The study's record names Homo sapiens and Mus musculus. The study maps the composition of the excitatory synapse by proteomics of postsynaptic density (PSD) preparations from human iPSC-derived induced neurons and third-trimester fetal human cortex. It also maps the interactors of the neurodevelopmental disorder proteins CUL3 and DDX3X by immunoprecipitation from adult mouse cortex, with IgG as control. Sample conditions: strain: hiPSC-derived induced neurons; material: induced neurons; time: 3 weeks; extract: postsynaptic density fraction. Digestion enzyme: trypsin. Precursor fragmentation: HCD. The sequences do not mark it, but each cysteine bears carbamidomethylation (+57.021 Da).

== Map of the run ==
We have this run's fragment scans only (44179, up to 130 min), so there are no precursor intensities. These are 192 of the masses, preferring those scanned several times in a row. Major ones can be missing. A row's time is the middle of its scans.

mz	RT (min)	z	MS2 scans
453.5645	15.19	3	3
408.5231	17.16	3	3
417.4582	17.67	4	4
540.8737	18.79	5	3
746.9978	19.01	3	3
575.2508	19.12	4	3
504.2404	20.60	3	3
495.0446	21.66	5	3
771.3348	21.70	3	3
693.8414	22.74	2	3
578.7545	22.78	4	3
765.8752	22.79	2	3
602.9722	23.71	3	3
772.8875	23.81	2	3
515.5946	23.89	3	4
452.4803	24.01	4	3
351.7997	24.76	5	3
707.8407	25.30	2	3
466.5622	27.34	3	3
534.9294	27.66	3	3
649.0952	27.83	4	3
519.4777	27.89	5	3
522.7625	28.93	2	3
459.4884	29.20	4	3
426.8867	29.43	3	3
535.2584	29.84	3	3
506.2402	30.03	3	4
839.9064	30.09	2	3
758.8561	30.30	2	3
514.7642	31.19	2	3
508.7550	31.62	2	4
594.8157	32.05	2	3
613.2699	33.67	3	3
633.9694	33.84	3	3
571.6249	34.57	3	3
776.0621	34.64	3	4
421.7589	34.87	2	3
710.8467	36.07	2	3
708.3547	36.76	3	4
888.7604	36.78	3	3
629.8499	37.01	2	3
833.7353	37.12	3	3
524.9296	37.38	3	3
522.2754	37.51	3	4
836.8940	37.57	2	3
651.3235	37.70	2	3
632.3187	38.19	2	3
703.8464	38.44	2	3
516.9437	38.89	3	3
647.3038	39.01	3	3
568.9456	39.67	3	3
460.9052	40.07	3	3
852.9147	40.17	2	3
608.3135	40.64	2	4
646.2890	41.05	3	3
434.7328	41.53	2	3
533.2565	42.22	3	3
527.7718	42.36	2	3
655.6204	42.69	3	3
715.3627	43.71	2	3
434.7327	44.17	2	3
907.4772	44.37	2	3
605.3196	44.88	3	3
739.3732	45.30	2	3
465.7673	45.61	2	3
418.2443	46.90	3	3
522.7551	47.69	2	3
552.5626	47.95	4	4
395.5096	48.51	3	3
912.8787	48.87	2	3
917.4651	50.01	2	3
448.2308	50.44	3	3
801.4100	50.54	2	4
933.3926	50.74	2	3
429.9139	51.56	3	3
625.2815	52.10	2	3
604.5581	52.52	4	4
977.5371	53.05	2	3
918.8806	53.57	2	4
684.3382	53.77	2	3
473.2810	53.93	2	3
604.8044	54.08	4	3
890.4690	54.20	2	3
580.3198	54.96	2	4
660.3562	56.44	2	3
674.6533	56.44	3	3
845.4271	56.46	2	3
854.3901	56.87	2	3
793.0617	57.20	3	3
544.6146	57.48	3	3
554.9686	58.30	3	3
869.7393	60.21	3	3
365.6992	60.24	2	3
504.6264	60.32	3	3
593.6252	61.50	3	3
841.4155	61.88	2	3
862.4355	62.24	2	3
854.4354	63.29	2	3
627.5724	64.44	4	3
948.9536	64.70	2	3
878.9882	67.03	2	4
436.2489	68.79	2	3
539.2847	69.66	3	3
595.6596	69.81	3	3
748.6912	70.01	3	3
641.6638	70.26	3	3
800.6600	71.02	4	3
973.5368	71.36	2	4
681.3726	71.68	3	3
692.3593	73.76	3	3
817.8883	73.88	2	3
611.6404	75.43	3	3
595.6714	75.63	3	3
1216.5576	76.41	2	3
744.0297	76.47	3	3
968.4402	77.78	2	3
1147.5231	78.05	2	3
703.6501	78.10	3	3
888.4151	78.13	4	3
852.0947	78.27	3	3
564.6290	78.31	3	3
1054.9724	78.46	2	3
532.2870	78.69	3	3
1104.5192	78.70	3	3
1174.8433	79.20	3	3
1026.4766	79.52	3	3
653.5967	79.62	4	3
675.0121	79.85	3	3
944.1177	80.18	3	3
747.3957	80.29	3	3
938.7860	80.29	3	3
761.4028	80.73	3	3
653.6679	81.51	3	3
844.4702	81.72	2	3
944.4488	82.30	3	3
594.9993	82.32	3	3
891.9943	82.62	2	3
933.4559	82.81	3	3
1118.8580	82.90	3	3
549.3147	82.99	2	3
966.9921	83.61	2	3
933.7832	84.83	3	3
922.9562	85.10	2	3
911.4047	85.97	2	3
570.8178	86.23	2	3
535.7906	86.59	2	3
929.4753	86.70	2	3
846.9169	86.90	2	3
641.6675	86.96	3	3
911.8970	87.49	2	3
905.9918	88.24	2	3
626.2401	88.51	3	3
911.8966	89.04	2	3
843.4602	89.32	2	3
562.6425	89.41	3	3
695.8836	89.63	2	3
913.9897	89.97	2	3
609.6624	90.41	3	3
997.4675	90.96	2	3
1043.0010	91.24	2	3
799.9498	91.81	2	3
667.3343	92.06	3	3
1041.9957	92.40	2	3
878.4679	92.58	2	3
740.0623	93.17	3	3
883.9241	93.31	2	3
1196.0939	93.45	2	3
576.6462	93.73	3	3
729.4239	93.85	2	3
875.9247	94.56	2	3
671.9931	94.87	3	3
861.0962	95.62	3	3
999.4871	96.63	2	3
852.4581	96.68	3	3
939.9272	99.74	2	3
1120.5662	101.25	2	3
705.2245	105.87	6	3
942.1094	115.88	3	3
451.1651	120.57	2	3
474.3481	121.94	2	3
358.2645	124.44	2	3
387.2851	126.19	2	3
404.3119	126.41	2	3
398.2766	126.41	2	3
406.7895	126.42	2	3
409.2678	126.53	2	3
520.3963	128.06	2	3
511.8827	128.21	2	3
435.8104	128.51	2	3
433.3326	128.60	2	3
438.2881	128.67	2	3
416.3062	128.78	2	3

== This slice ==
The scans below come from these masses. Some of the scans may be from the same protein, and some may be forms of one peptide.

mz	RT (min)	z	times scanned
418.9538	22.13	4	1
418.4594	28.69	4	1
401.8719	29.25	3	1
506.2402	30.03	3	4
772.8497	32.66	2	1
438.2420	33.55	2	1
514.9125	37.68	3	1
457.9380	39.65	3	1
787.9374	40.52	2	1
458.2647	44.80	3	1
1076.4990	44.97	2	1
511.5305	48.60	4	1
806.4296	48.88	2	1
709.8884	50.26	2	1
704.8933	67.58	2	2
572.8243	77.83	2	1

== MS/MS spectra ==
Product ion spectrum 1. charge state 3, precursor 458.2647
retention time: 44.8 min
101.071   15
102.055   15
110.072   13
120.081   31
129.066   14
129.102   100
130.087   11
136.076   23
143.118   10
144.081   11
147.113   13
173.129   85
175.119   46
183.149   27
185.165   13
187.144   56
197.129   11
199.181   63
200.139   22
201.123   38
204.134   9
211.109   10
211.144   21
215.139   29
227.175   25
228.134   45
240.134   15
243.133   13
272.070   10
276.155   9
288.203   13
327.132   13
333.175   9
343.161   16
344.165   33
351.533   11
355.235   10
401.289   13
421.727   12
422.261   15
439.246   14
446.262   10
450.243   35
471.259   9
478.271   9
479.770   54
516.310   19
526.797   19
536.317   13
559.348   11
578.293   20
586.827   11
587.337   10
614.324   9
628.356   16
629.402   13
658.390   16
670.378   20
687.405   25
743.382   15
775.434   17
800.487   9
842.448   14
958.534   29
Fragment annotation:
imm(Q)	101.071
imm(E)	102.055
a2	173.129
y1	175.119
b2	201.123
y2	288.203
internal QLL	355.235
y3	401.289
y7++	422.261
y8-NH3++	471.259
y8++	479.770
y9++	536.317
y5	658.390
y8	958.534
Peptide matches:
  SLTIN[+0.9840]GKEQLLR (prob. 99%)
From: Isoform B of DnaJ homolog subfamily B member 6 (DNAJB6, O75190-2)

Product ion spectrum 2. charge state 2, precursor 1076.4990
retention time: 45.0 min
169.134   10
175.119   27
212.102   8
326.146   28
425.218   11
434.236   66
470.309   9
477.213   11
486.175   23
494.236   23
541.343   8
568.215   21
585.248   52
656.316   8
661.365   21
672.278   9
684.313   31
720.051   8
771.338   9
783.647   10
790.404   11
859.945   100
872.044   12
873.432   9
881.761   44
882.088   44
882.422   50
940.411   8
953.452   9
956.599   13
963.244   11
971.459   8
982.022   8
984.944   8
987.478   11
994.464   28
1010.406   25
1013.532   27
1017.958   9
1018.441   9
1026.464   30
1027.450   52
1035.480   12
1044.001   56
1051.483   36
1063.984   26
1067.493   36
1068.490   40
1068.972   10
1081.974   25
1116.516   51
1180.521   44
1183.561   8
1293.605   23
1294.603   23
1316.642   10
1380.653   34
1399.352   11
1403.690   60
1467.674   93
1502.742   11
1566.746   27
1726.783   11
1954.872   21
Fragment annotation:
a2	169.134
y1	175.119
internal PN	212.102
internal PNN	326.146
b4	425.218
y4	434.236
internal PNNC	486.175
b5-NH3	568.215
b5	585.248
a6	656.316
y6	661.365
internal PNNCVS	672.278
b6	684.313
b7	771.338
y7	790.404
b9-H2O	953.452
b9	971.459
y9-CH4SO	987.478
y18-CH4SO++	994.464
y18-NH3++	1017.958
y18++	1026.464
parent-CH4SO++	1044.001
y9	1051.483
parent-NH3++	1067.493
y10	1180.521
y11	1293.605
y11 13C	1294.603
y12-CH4SO	1316.642
y12	1380.653
y13	1467.674
y14-CH4SO	1502.742
y14	1566.746
y15	1726.783
y17	1954.872
Peptide matches:
  VPNNCVSSIENM[+15.9949]ENISTAR at M+1 (prob. 99%)
From: RUN domain-containing protein 3A (RUNDC3A, Q59EK9)

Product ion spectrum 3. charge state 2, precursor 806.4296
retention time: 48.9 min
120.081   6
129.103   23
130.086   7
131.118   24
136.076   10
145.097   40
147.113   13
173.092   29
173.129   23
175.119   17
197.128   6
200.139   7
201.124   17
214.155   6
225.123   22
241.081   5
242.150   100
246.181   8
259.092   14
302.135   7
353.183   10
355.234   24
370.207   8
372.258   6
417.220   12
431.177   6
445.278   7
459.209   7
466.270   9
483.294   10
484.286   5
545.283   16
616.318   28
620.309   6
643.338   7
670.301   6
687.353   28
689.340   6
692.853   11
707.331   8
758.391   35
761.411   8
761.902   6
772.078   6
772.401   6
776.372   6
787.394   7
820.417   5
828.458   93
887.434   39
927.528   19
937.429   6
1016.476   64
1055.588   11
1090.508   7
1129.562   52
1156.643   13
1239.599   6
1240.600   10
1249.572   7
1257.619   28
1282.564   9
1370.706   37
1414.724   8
Fragment annotation:
y1	175.119
a2	214.155
b2-NH3	225.123
internal EE-H2O	241.081
b2	242.150
internal EE	259.092
b3	355.234
internal QLQ	370.207
y3	417.220
b4-NH3	466.270
b4	483.294
y4	545.283
y5	616.318
y11-H2O++	620.309
y6	687.353
y7	758.391
y8	887.434
y9	1016.476
y10	1129.562
y11-H2O	1239.599
y11-NH3	1240.600
y11	1257.619
y12	1370.706
Peptide matches:
  LQLQLEEAAAQNQR (prob. 99%)
From: RUN domain-containing protein 3A (RUNDC3A, Q59EK9)

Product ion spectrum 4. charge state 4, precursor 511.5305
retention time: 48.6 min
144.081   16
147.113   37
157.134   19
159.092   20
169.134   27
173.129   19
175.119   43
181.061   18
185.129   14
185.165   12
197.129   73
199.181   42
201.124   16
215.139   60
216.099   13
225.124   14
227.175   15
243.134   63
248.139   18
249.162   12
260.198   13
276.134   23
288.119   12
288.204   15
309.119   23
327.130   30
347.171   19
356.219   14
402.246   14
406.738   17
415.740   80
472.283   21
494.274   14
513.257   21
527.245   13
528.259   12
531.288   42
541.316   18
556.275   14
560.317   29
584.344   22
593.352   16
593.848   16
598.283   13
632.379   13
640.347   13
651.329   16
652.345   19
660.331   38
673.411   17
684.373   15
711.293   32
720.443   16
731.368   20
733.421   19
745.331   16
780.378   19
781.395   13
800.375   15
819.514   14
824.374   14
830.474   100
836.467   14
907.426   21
Fragment annotation:
y1	147.113
internal SAE	288.119
b3-H2O	327.130
internal IEL	356.219
y7-H2O++	406.738
y7++	415.740
y8++	472.283
b5-H2O	527.245
internal PTNDK	556.275
y10-H2O++	584.344
y10++	593.352
y10++ 13C	593.848
b6-H2O	598.283
y5	632.379
internal PTNDKK	684.373
y6	733.421
b7	745.331
y7	830.474
Peptide matches:
  ESQISAEIELLPTNDKKK (prob. 90%)
From: AP-2 complex subunit mu (AP2M1, Q96CW1)

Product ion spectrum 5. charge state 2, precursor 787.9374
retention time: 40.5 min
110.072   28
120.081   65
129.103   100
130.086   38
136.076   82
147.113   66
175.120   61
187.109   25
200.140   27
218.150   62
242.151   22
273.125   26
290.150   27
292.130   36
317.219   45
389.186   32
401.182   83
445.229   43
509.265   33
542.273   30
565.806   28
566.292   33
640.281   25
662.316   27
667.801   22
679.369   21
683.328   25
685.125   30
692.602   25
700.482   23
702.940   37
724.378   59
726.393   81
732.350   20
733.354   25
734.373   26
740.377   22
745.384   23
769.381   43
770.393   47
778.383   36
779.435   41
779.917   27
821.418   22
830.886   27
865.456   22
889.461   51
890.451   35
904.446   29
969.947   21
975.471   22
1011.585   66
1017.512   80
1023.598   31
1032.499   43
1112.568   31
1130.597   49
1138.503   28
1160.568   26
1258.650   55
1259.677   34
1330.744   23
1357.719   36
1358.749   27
Fragment annotation:
y1-H2O	129.103
y1-NH3	130.086
imm(Y)	136.076
y1	147.113
y2-H2O	200.140
y2	218.150
y3	317.219
b8++	445.229
b9++	509.265
b5	542.273
b10++	565.806
b12++	679.369
b7	726.393
parent-NH3++	779.435
b8	889.461
b9	1017.512
b10-H2O	1112.568
b10	1130.597
b11	1258.650
b12	1357.719
Peptide matches:
  RAQADLAYQLQVAK (prob. 99%)
From: Flotillin-1 (FLOT1, O75955)

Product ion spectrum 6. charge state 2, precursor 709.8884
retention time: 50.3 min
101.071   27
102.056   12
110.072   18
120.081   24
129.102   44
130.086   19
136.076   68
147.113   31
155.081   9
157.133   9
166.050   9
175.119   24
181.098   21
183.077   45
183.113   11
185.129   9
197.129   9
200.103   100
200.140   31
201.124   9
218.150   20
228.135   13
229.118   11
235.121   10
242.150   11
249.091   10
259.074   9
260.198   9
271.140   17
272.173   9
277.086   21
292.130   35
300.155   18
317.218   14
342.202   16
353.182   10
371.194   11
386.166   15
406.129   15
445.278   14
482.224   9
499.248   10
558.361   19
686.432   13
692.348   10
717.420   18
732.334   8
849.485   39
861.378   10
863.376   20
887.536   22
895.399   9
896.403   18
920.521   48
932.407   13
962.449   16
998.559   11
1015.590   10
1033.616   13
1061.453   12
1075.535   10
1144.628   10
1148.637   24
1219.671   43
Compared with scan 5, this peptide measures about 156.10 Da lighter. Recurring here: scan 5's y1, y2 and y3. Moved by the same mass: that scan's b5 to 386.166 (b4 here).
Fragment annotation:
imm(Q)	101.071
y1-H2O	129.102
y1-NH3	130.086
imm(Y)	136.076
y1	147.113
internal LA-CO	157.133
b2-NH3	183.077
internal LA	185.129
b2	200.103
y2-H2O	200.140
y2-NH3	201.124
y2	218.150
internal QV	228.135
internal DL	229.118
internal QL	242.150
b3	271.140
internal YQ	292.130
internal ADL	300.155
y3	317.218
internal ADLA	371.194
b4	386.166
y4	445.278
b5-NH3	482.224
b5	499.248
y5	558.361
y7	849.485
y8	920.521
y10	1148.637
y11	1219.671
Peptide matches:
  AQADLAYQLQVAK (prob. 99%)
From: Flotillin-1 (FLOT1, O75955)

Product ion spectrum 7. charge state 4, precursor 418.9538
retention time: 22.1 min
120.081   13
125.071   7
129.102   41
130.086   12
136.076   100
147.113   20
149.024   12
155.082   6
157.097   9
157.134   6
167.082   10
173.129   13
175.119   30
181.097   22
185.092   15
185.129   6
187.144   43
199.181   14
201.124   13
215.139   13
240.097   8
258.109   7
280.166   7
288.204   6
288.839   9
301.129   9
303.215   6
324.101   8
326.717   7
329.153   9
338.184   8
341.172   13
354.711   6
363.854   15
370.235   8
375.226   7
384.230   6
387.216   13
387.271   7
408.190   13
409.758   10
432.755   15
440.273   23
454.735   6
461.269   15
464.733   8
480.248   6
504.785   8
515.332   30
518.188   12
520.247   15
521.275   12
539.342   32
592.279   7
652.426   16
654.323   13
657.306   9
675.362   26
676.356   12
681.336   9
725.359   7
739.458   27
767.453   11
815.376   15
Fragment annotation:
y1-H2O	129.102
y1-NH3	130.086
imm(Y)	136.076
y1	147.113
b2-H2O	240.097
b2	258.109
y7+++	288.839
y2	303.215
y5++	326.717
y6-H2O++	375.226
y6++	384.230
y7++	432.755
y3	440.273
y8++	461.269
y9++	504.785
b4-H2O	518.188
y4	539.342
y5	652.426
y6	767.453
Peptide matches:
  QEYDESGPS[+27.9949]IVHRK (prob. 90%)
From: Actin, cytoplasmic 1 (ACTB, P60709) (or a close relative)

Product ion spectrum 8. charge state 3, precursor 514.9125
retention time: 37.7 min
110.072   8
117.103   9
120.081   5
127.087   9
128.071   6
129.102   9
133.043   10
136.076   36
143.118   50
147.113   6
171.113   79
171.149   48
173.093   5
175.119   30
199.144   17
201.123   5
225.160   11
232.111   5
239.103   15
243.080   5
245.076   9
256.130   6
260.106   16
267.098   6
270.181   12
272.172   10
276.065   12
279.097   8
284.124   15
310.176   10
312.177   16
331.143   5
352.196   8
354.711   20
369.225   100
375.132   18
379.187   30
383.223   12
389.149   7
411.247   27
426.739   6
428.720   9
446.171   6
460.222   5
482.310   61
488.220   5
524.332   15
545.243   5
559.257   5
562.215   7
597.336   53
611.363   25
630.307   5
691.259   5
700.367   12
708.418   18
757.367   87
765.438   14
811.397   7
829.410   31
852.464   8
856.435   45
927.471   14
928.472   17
Fragment annotation:
imm(H)	110.072
a1	127.087
imm(Y)	136.076
y1	175.119
a2	256.130
b2-NH3	267.098
b2	284.124
y2	312.177
y6++	354.711
y7++	383.223
y3	411.247
y8++	426.739
y4	524.332
b4	562.215
y5	611.363
y11++	630.307
b5	691.259
y6	708.418
y7	765.438
y8	852.464
Peptide matches:
  [+26.0157]-QEYDESGPSIVHR (prob. 85%)
From: Actin, cytoplasmic 1 (ACTB, P60709) (or a close relative)

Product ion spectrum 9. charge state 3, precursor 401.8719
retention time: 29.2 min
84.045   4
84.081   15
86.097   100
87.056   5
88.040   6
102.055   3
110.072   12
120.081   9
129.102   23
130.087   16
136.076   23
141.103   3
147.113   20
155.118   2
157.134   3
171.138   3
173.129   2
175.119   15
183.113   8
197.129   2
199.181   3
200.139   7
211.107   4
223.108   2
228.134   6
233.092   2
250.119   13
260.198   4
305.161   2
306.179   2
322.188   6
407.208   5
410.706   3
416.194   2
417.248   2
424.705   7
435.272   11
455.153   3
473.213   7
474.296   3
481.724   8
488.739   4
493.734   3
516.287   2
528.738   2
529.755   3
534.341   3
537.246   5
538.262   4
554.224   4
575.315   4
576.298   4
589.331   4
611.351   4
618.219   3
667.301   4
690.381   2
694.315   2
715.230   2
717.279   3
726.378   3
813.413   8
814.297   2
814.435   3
Fragment annotation:
imm(K-NH3)	84.081
imm(L/I)	86.097
imm(N)	87.056
imm(D)	88.040
imm(H)	110.072
y1-H2O	129.102
y1-NH3	130.087
imm(Y)	136.076
y1	147.113
a2	200.139
b2-NH3	211.107
b2	228.134
y2	260.198
y5++	306.179
y7++	407.208
internal SDHD	455.153
y4	474.296
y8++	488.739
y9-NH3++	537.246
y5	611.351
y6	726.378
y7	813.413
Peptide matches:
  LNYSDHDVIK (prob. 99%)
From: AP-2 complex subunit mu (AP2M1, Q96CW1)

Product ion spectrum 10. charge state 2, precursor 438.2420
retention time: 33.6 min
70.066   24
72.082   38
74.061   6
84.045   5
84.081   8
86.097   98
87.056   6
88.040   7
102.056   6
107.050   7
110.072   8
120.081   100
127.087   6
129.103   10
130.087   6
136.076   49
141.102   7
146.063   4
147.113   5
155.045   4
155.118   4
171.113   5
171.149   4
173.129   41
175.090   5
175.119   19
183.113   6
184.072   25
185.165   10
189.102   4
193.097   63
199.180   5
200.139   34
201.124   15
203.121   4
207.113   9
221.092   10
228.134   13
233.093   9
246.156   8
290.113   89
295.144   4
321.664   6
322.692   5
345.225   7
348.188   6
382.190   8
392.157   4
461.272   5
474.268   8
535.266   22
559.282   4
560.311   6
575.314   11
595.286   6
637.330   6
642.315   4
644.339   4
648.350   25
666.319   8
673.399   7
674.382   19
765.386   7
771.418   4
Fragment annotation:
imm(V)	72.082
imm(T)	74.061
imm(L/I)	86.097
a1	87.056
y1	175.119
a2	200.139
b2	228.134
y4	535.266
y5	648.350
Peptide matches:
  NLITVCR (prob. 90%)
From: RUN domain-containing protein 3A (RUNDC3A, Q59EK9) (or a close relative)

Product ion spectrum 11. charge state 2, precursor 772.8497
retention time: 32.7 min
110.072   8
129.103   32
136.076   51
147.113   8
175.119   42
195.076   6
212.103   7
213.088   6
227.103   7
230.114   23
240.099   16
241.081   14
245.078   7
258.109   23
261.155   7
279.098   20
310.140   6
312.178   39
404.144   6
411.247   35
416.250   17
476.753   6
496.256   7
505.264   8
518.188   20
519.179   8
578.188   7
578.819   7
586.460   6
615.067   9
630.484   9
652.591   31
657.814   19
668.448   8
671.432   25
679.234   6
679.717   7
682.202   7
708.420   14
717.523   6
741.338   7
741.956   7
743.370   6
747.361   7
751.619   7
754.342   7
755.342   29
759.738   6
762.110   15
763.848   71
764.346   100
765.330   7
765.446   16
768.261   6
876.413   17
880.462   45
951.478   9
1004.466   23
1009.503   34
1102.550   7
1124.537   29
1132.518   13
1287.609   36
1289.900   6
Compared with scan 7, the neutral mass is about 128.10 Da lighter. The peaks in common include scan 7's b2. Moved by the same mass: scan 7's y2 to 175.119 (y1 here), y3 to 312.178 (y2 here), y4 to 411.247 (y3 here).
Fragment annotation:
imm(H)	110.072
imm(Y)	136.076
y1	175.119
a2	230.114
b2-H2O	240.099
b2-NH3	241.081
internal DE	245.078
b2	258.109
internal YD	279.098
y2	312.178
b3-NH3	404.144
y3	411.247
y9-H2O++	496.256
y9++	505.264
b4-H2O	518.188
b4-NH3	519.179
y6	708.420
parent-H2O++	763.848
parent-NH3++	764.346
y7	765.446
y8	880.462
y9	1009.503
y10	1124.537
y11	1287.609
Peptide matches:
  QEYDES[+27.9949]GPSIVHR (prob. 90%)
From: Actin, cytoplasmic 1 (ACTB, P60709) (or a close relative)

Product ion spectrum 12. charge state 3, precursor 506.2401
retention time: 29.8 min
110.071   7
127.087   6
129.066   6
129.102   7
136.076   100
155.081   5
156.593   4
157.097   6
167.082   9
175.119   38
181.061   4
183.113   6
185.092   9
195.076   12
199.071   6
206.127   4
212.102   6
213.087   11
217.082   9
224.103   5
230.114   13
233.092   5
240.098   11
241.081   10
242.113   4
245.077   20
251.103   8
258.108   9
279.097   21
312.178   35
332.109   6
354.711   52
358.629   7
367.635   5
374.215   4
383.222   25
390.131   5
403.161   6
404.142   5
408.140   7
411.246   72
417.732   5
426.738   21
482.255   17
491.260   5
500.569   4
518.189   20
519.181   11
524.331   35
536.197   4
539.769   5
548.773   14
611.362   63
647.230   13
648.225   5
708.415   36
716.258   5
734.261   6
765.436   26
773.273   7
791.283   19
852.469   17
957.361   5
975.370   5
Compared with scan 8, this peptide measures about 26.02 Da lighter. The peaks in common include scan 8's y4, y5, y6, y6++, y7, y7++, y8 and y8++. Moved by the same mass: that scan's b2 to 258.108, b4 to 536.197.
Fragment annotation:
imm(H)	110.071
internal GP-CO	127.087
imm(Y)	136.076
internal GP	155.081
y2++	156.593
internal PS-CO	157.097
internal PS-H2O	167.082
y1	175.119
internal PS	185.092
internal ES-H2O	199.071
y3++	206.127
internal ES	217.082
internal SGP-H2O	224.103
a2	230.114
b2-H2O	240.098
b2-NH3	241.081
internal SGP	242.113
internal DE	245.077
internal YD-CO	251.103
b2	258.108
internal YD	279.097
y2	312.178
internal DES	332.109
y6++	354.711
y7-H2O++	374.215
y7++	383.222
internal EYD-H2O	390.131
b3-H2O	403.161
b3-NH3	404.142
internal EYD	408.140
y3	411.246
y8-H2O++	417.732
y8++	426.738
y9-H2O++	482.255
y9++	491.260
b4-H2O	518.189
y4	524.331
b4	536.197
y10-H2O++	539.769
y10++	548.773
y5	611.362
b5-H2O	647.230
y6	708.415
b6-H2O	734.261
y7	765.436
b7-H2O	791.283
y8	852.469
b9-H2O	975.370
Peptide matches:
  QEYDESGPSIVHR (prob. 99%)
From: Actin, cytoplasmic 1 (ACTB, P60709) (or a close relative)

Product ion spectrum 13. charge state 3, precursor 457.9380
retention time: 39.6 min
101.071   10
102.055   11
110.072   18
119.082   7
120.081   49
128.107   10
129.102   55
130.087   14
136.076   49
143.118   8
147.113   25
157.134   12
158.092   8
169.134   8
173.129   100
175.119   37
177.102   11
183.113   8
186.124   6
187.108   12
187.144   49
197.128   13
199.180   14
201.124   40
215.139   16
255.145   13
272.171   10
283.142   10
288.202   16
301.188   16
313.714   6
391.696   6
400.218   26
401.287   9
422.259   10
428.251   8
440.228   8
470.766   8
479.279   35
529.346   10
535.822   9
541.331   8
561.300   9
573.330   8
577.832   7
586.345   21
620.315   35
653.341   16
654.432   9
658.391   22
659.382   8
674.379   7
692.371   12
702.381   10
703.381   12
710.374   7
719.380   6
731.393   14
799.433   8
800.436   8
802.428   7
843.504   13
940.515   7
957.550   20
Relative to scan 1, the neutral mass is about 0.98 Da lighter. Recurring here: that scan's b2, y1, y2, y3, y5 and y7++. Moved by the same mass, divided by the ion's charge: that scan's y8 to 957.550, y8++ to 479.279, y9++ to 535.822.
Fragment annotation:
imm(Q)	101.071
imm(E)	102.055
y1-NH3	158.092
a2	173.129
y1	175.119
b2-H2O	183.113
b2	201.124
y2	288.202
y3	401.287
y7++	422.259
y8-NH3++	470.766
y8++	479.279
y4	529.346
y9++	535.822
y10-NH3++	577.832
y10++	586.345
y5	658.391
y7	843.504
y8-NH3	940.515
y8	957.550
Peptide matches:
  SLTINGKEQLLR (prob. 99%)
From: Isoform B of DnaJ homolog subfamily B member 6 (DNAJB6, O75190-2)

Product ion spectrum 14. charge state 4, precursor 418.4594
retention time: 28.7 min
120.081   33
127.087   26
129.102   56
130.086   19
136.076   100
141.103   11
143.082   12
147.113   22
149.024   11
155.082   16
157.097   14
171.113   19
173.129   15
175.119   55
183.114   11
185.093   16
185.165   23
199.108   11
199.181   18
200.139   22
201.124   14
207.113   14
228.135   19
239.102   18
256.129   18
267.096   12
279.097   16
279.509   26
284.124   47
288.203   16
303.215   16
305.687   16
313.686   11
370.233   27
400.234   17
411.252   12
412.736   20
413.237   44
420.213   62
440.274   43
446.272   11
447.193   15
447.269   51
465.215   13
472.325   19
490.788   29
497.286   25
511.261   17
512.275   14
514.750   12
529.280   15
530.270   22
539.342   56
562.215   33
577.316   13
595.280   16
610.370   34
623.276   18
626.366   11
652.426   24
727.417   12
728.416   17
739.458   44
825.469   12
Compared with scan 8, this peptide measures about 128.09 Da heavier. Shared peaks include that scan's b2 and b4. Shifted by that mass: that scan's y1 to 303.215 (y2 here), y2 to 440.274 (y3 here), y3 to 539.342 (y4 here), y4 to 652.426 (y5 here), y5 to 739.458 (y6 here).
Fragment annotation:
a1	127.087
y1-H2O	129.102
y1-NH3	130.086
imm(Y)	136.076
y1	147.113
b1	155.082
internal PS-CO	157.097
internal SI-CO	173.129
internal SI-H2O	183.114
internal PS	185.093
internal SI	201.124
a2	256.129
b2-NH3	267.096
internal YD	279.097
y7+++	279.509
b2	284.124
y2	303.215
y6++	370.233
y3	440.274
b3	447.193
y8++	447.269
y9++	490.788
y4	539.342
b4	562.215
y5	652.426
y6	739.458
Peptide matches:
  [+26.0157]-QEYDESGPSIVHRK (prob. 90%)
From: Actin, cytoplasmic 1 (ACTB, P60709) (or a close relative)

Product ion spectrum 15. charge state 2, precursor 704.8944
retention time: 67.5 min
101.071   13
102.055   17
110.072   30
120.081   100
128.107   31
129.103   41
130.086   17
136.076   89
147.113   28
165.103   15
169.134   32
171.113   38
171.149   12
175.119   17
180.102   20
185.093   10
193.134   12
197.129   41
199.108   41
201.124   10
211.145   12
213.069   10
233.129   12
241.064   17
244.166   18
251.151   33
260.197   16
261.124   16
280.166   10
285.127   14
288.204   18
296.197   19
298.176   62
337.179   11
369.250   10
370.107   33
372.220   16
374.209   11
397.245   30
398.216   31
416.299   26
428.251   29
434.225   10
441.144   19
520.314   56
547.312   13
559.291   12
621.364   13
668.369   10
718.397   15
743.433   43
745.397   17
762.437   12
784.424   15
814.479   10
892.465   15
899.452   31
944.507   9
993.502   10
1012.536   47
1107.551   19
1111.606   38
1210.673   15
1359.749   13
Fragment annotation:
y1-H2O	129.103
y1-NH3	130.086
imm(Y)	136.076
y1	147.113
a2	171.113
b2	199.108
y2	260.197
b3-H2O	280.166
internal PVV	296.197
b3	298.176
a4	369.250
internal PYL	374.209
b4	397.245
y4	520.314
y5	621.364
y6	784.424
y7	899.452
y8	1012.536
y9	1111.606
y10	1210.673
Peptide matches:
  TPVVIDYTPYLK (prob. 99%)
From: RUN domain-containing protein 3A (RUNDC3A, Q59EK9)

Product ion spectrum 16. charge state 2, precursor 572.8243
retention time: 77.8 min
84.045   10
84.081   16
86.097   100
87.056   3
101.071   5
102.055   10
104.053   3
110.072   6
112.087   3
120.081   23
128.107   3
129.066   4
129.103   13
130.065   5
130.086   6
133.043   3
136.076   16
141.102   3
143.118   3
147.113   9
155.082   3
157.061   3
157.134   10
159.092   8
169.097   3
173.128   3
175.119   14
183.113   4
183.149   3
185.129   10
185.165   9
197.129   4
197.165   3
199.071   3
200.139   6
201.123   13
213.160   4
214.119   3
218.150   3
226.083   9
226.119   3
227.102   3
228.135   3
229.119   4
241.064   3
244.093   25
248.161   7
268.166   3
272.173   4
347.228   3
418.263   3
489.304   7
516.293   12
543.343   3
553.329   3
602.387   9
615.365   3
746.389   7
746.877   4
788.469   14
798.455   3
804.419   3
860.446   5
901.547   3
Fragment annotation:
imm(K-NH3)	84.081
imm(L/I)	86.097
imm(N)	87.056
a1	102.055
y1-H2O	129.103
y1-NH3	130.086
y1	147.113
internal LA-CO	157.134
imm(W)	159.092
internal VT-CO	173.128
internal VT-H2O	183.113
internal LA	185.129
internal NI-CO	200.139
internal VT	201.123
b2-H2O	226.083
internal NI	228.135
b2	244.093
y2	248.161
y3	347.228
y4	418.263
y5	489.304
y6	602.387
y7	788.469
y8	901.547
Peptide matches:
  [+42.0106]-SNIWLAAVTK (prob. 85%)
From: AP-2 complex subunit mu (AP2M1, Q96CW1)

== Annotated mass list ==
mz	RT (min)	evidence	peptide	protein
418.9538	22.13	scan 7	QEYDESGPS[+27.9949]IVHRK	ACTB (or a close relative)
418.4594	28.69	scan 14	[+26.0157]-QEYDESGPSIVHRK	ACTB (or a close relative)
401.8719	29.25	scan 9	LNYSDHDVIK	AP2M1
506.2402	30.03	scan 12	QEYDESGPSIVHR	ACTB (or a close relative)
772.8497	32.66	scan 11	QEYDES[+27.9949]GPSIVHR	ACTB (or a close relative)
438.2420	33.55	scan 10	NLITVCR	RUNDC3A (or a close relative)
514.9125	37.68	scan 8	[+26.0157]-QEYDESGPSIVHR	ACTB (or a close relative)
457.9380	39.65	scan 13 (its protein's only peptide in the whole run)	SLTINGKEQLLR	DNAJB6 (rests on one peptide)
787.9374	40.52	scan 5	RAQADLAYQLQVAK	FLOT1
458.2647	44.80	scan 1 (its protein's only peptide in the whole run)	SLTIN[+0.9840]GKEQLLR	DNAJB6 (rests on one peptide)
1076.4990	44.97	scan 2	VPNNCVSSIENM[+15.9949]ENISTAR at M+1	RUNDC3A
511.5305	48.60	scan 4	ESQISAEIELLPTNDKKK	AP2M1
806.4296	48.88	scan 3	LQLQLEEAAAQNQR	RUNDC3A
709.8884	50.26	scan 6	AQADLAYQLQVAK	FLOT1
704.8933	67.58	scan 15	TPVVIDYTPYLK	RUNDC3A
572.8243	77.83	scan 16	[+42.0106]-SNIWLAAVTK	AP2M1

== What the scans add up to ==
- Scans 2, 3, 10 and 15: 4 peptides of RUN domain-containing protein 3A (RUNDC3A, Q59EK9). These scans cover residues 30-36, 104-122, 195-206 and 289-302 of its 446 residues. 1 of the peptides could also come from a close relative.
- Scans 4, 9 and 16: 3 peptides of AP-2 complex subunit mu (AP2M1, Q96CW1). These scans cover residues 61-70, 363-380 and 411-420 of its 435 residues.
- Scans 5 and 6: 2 peptides of Flotillin-1 (FLOT1, O75955). These scans cover residues 231-244 of its 427 residues.
- Scans 7, 8, 11, 12 and 14: 2 peptides of Actin, cytoplasmic 1 (ACTB, P60709). These scans cover residues 360-373 of its 375 residues. Each could also come from a close relative.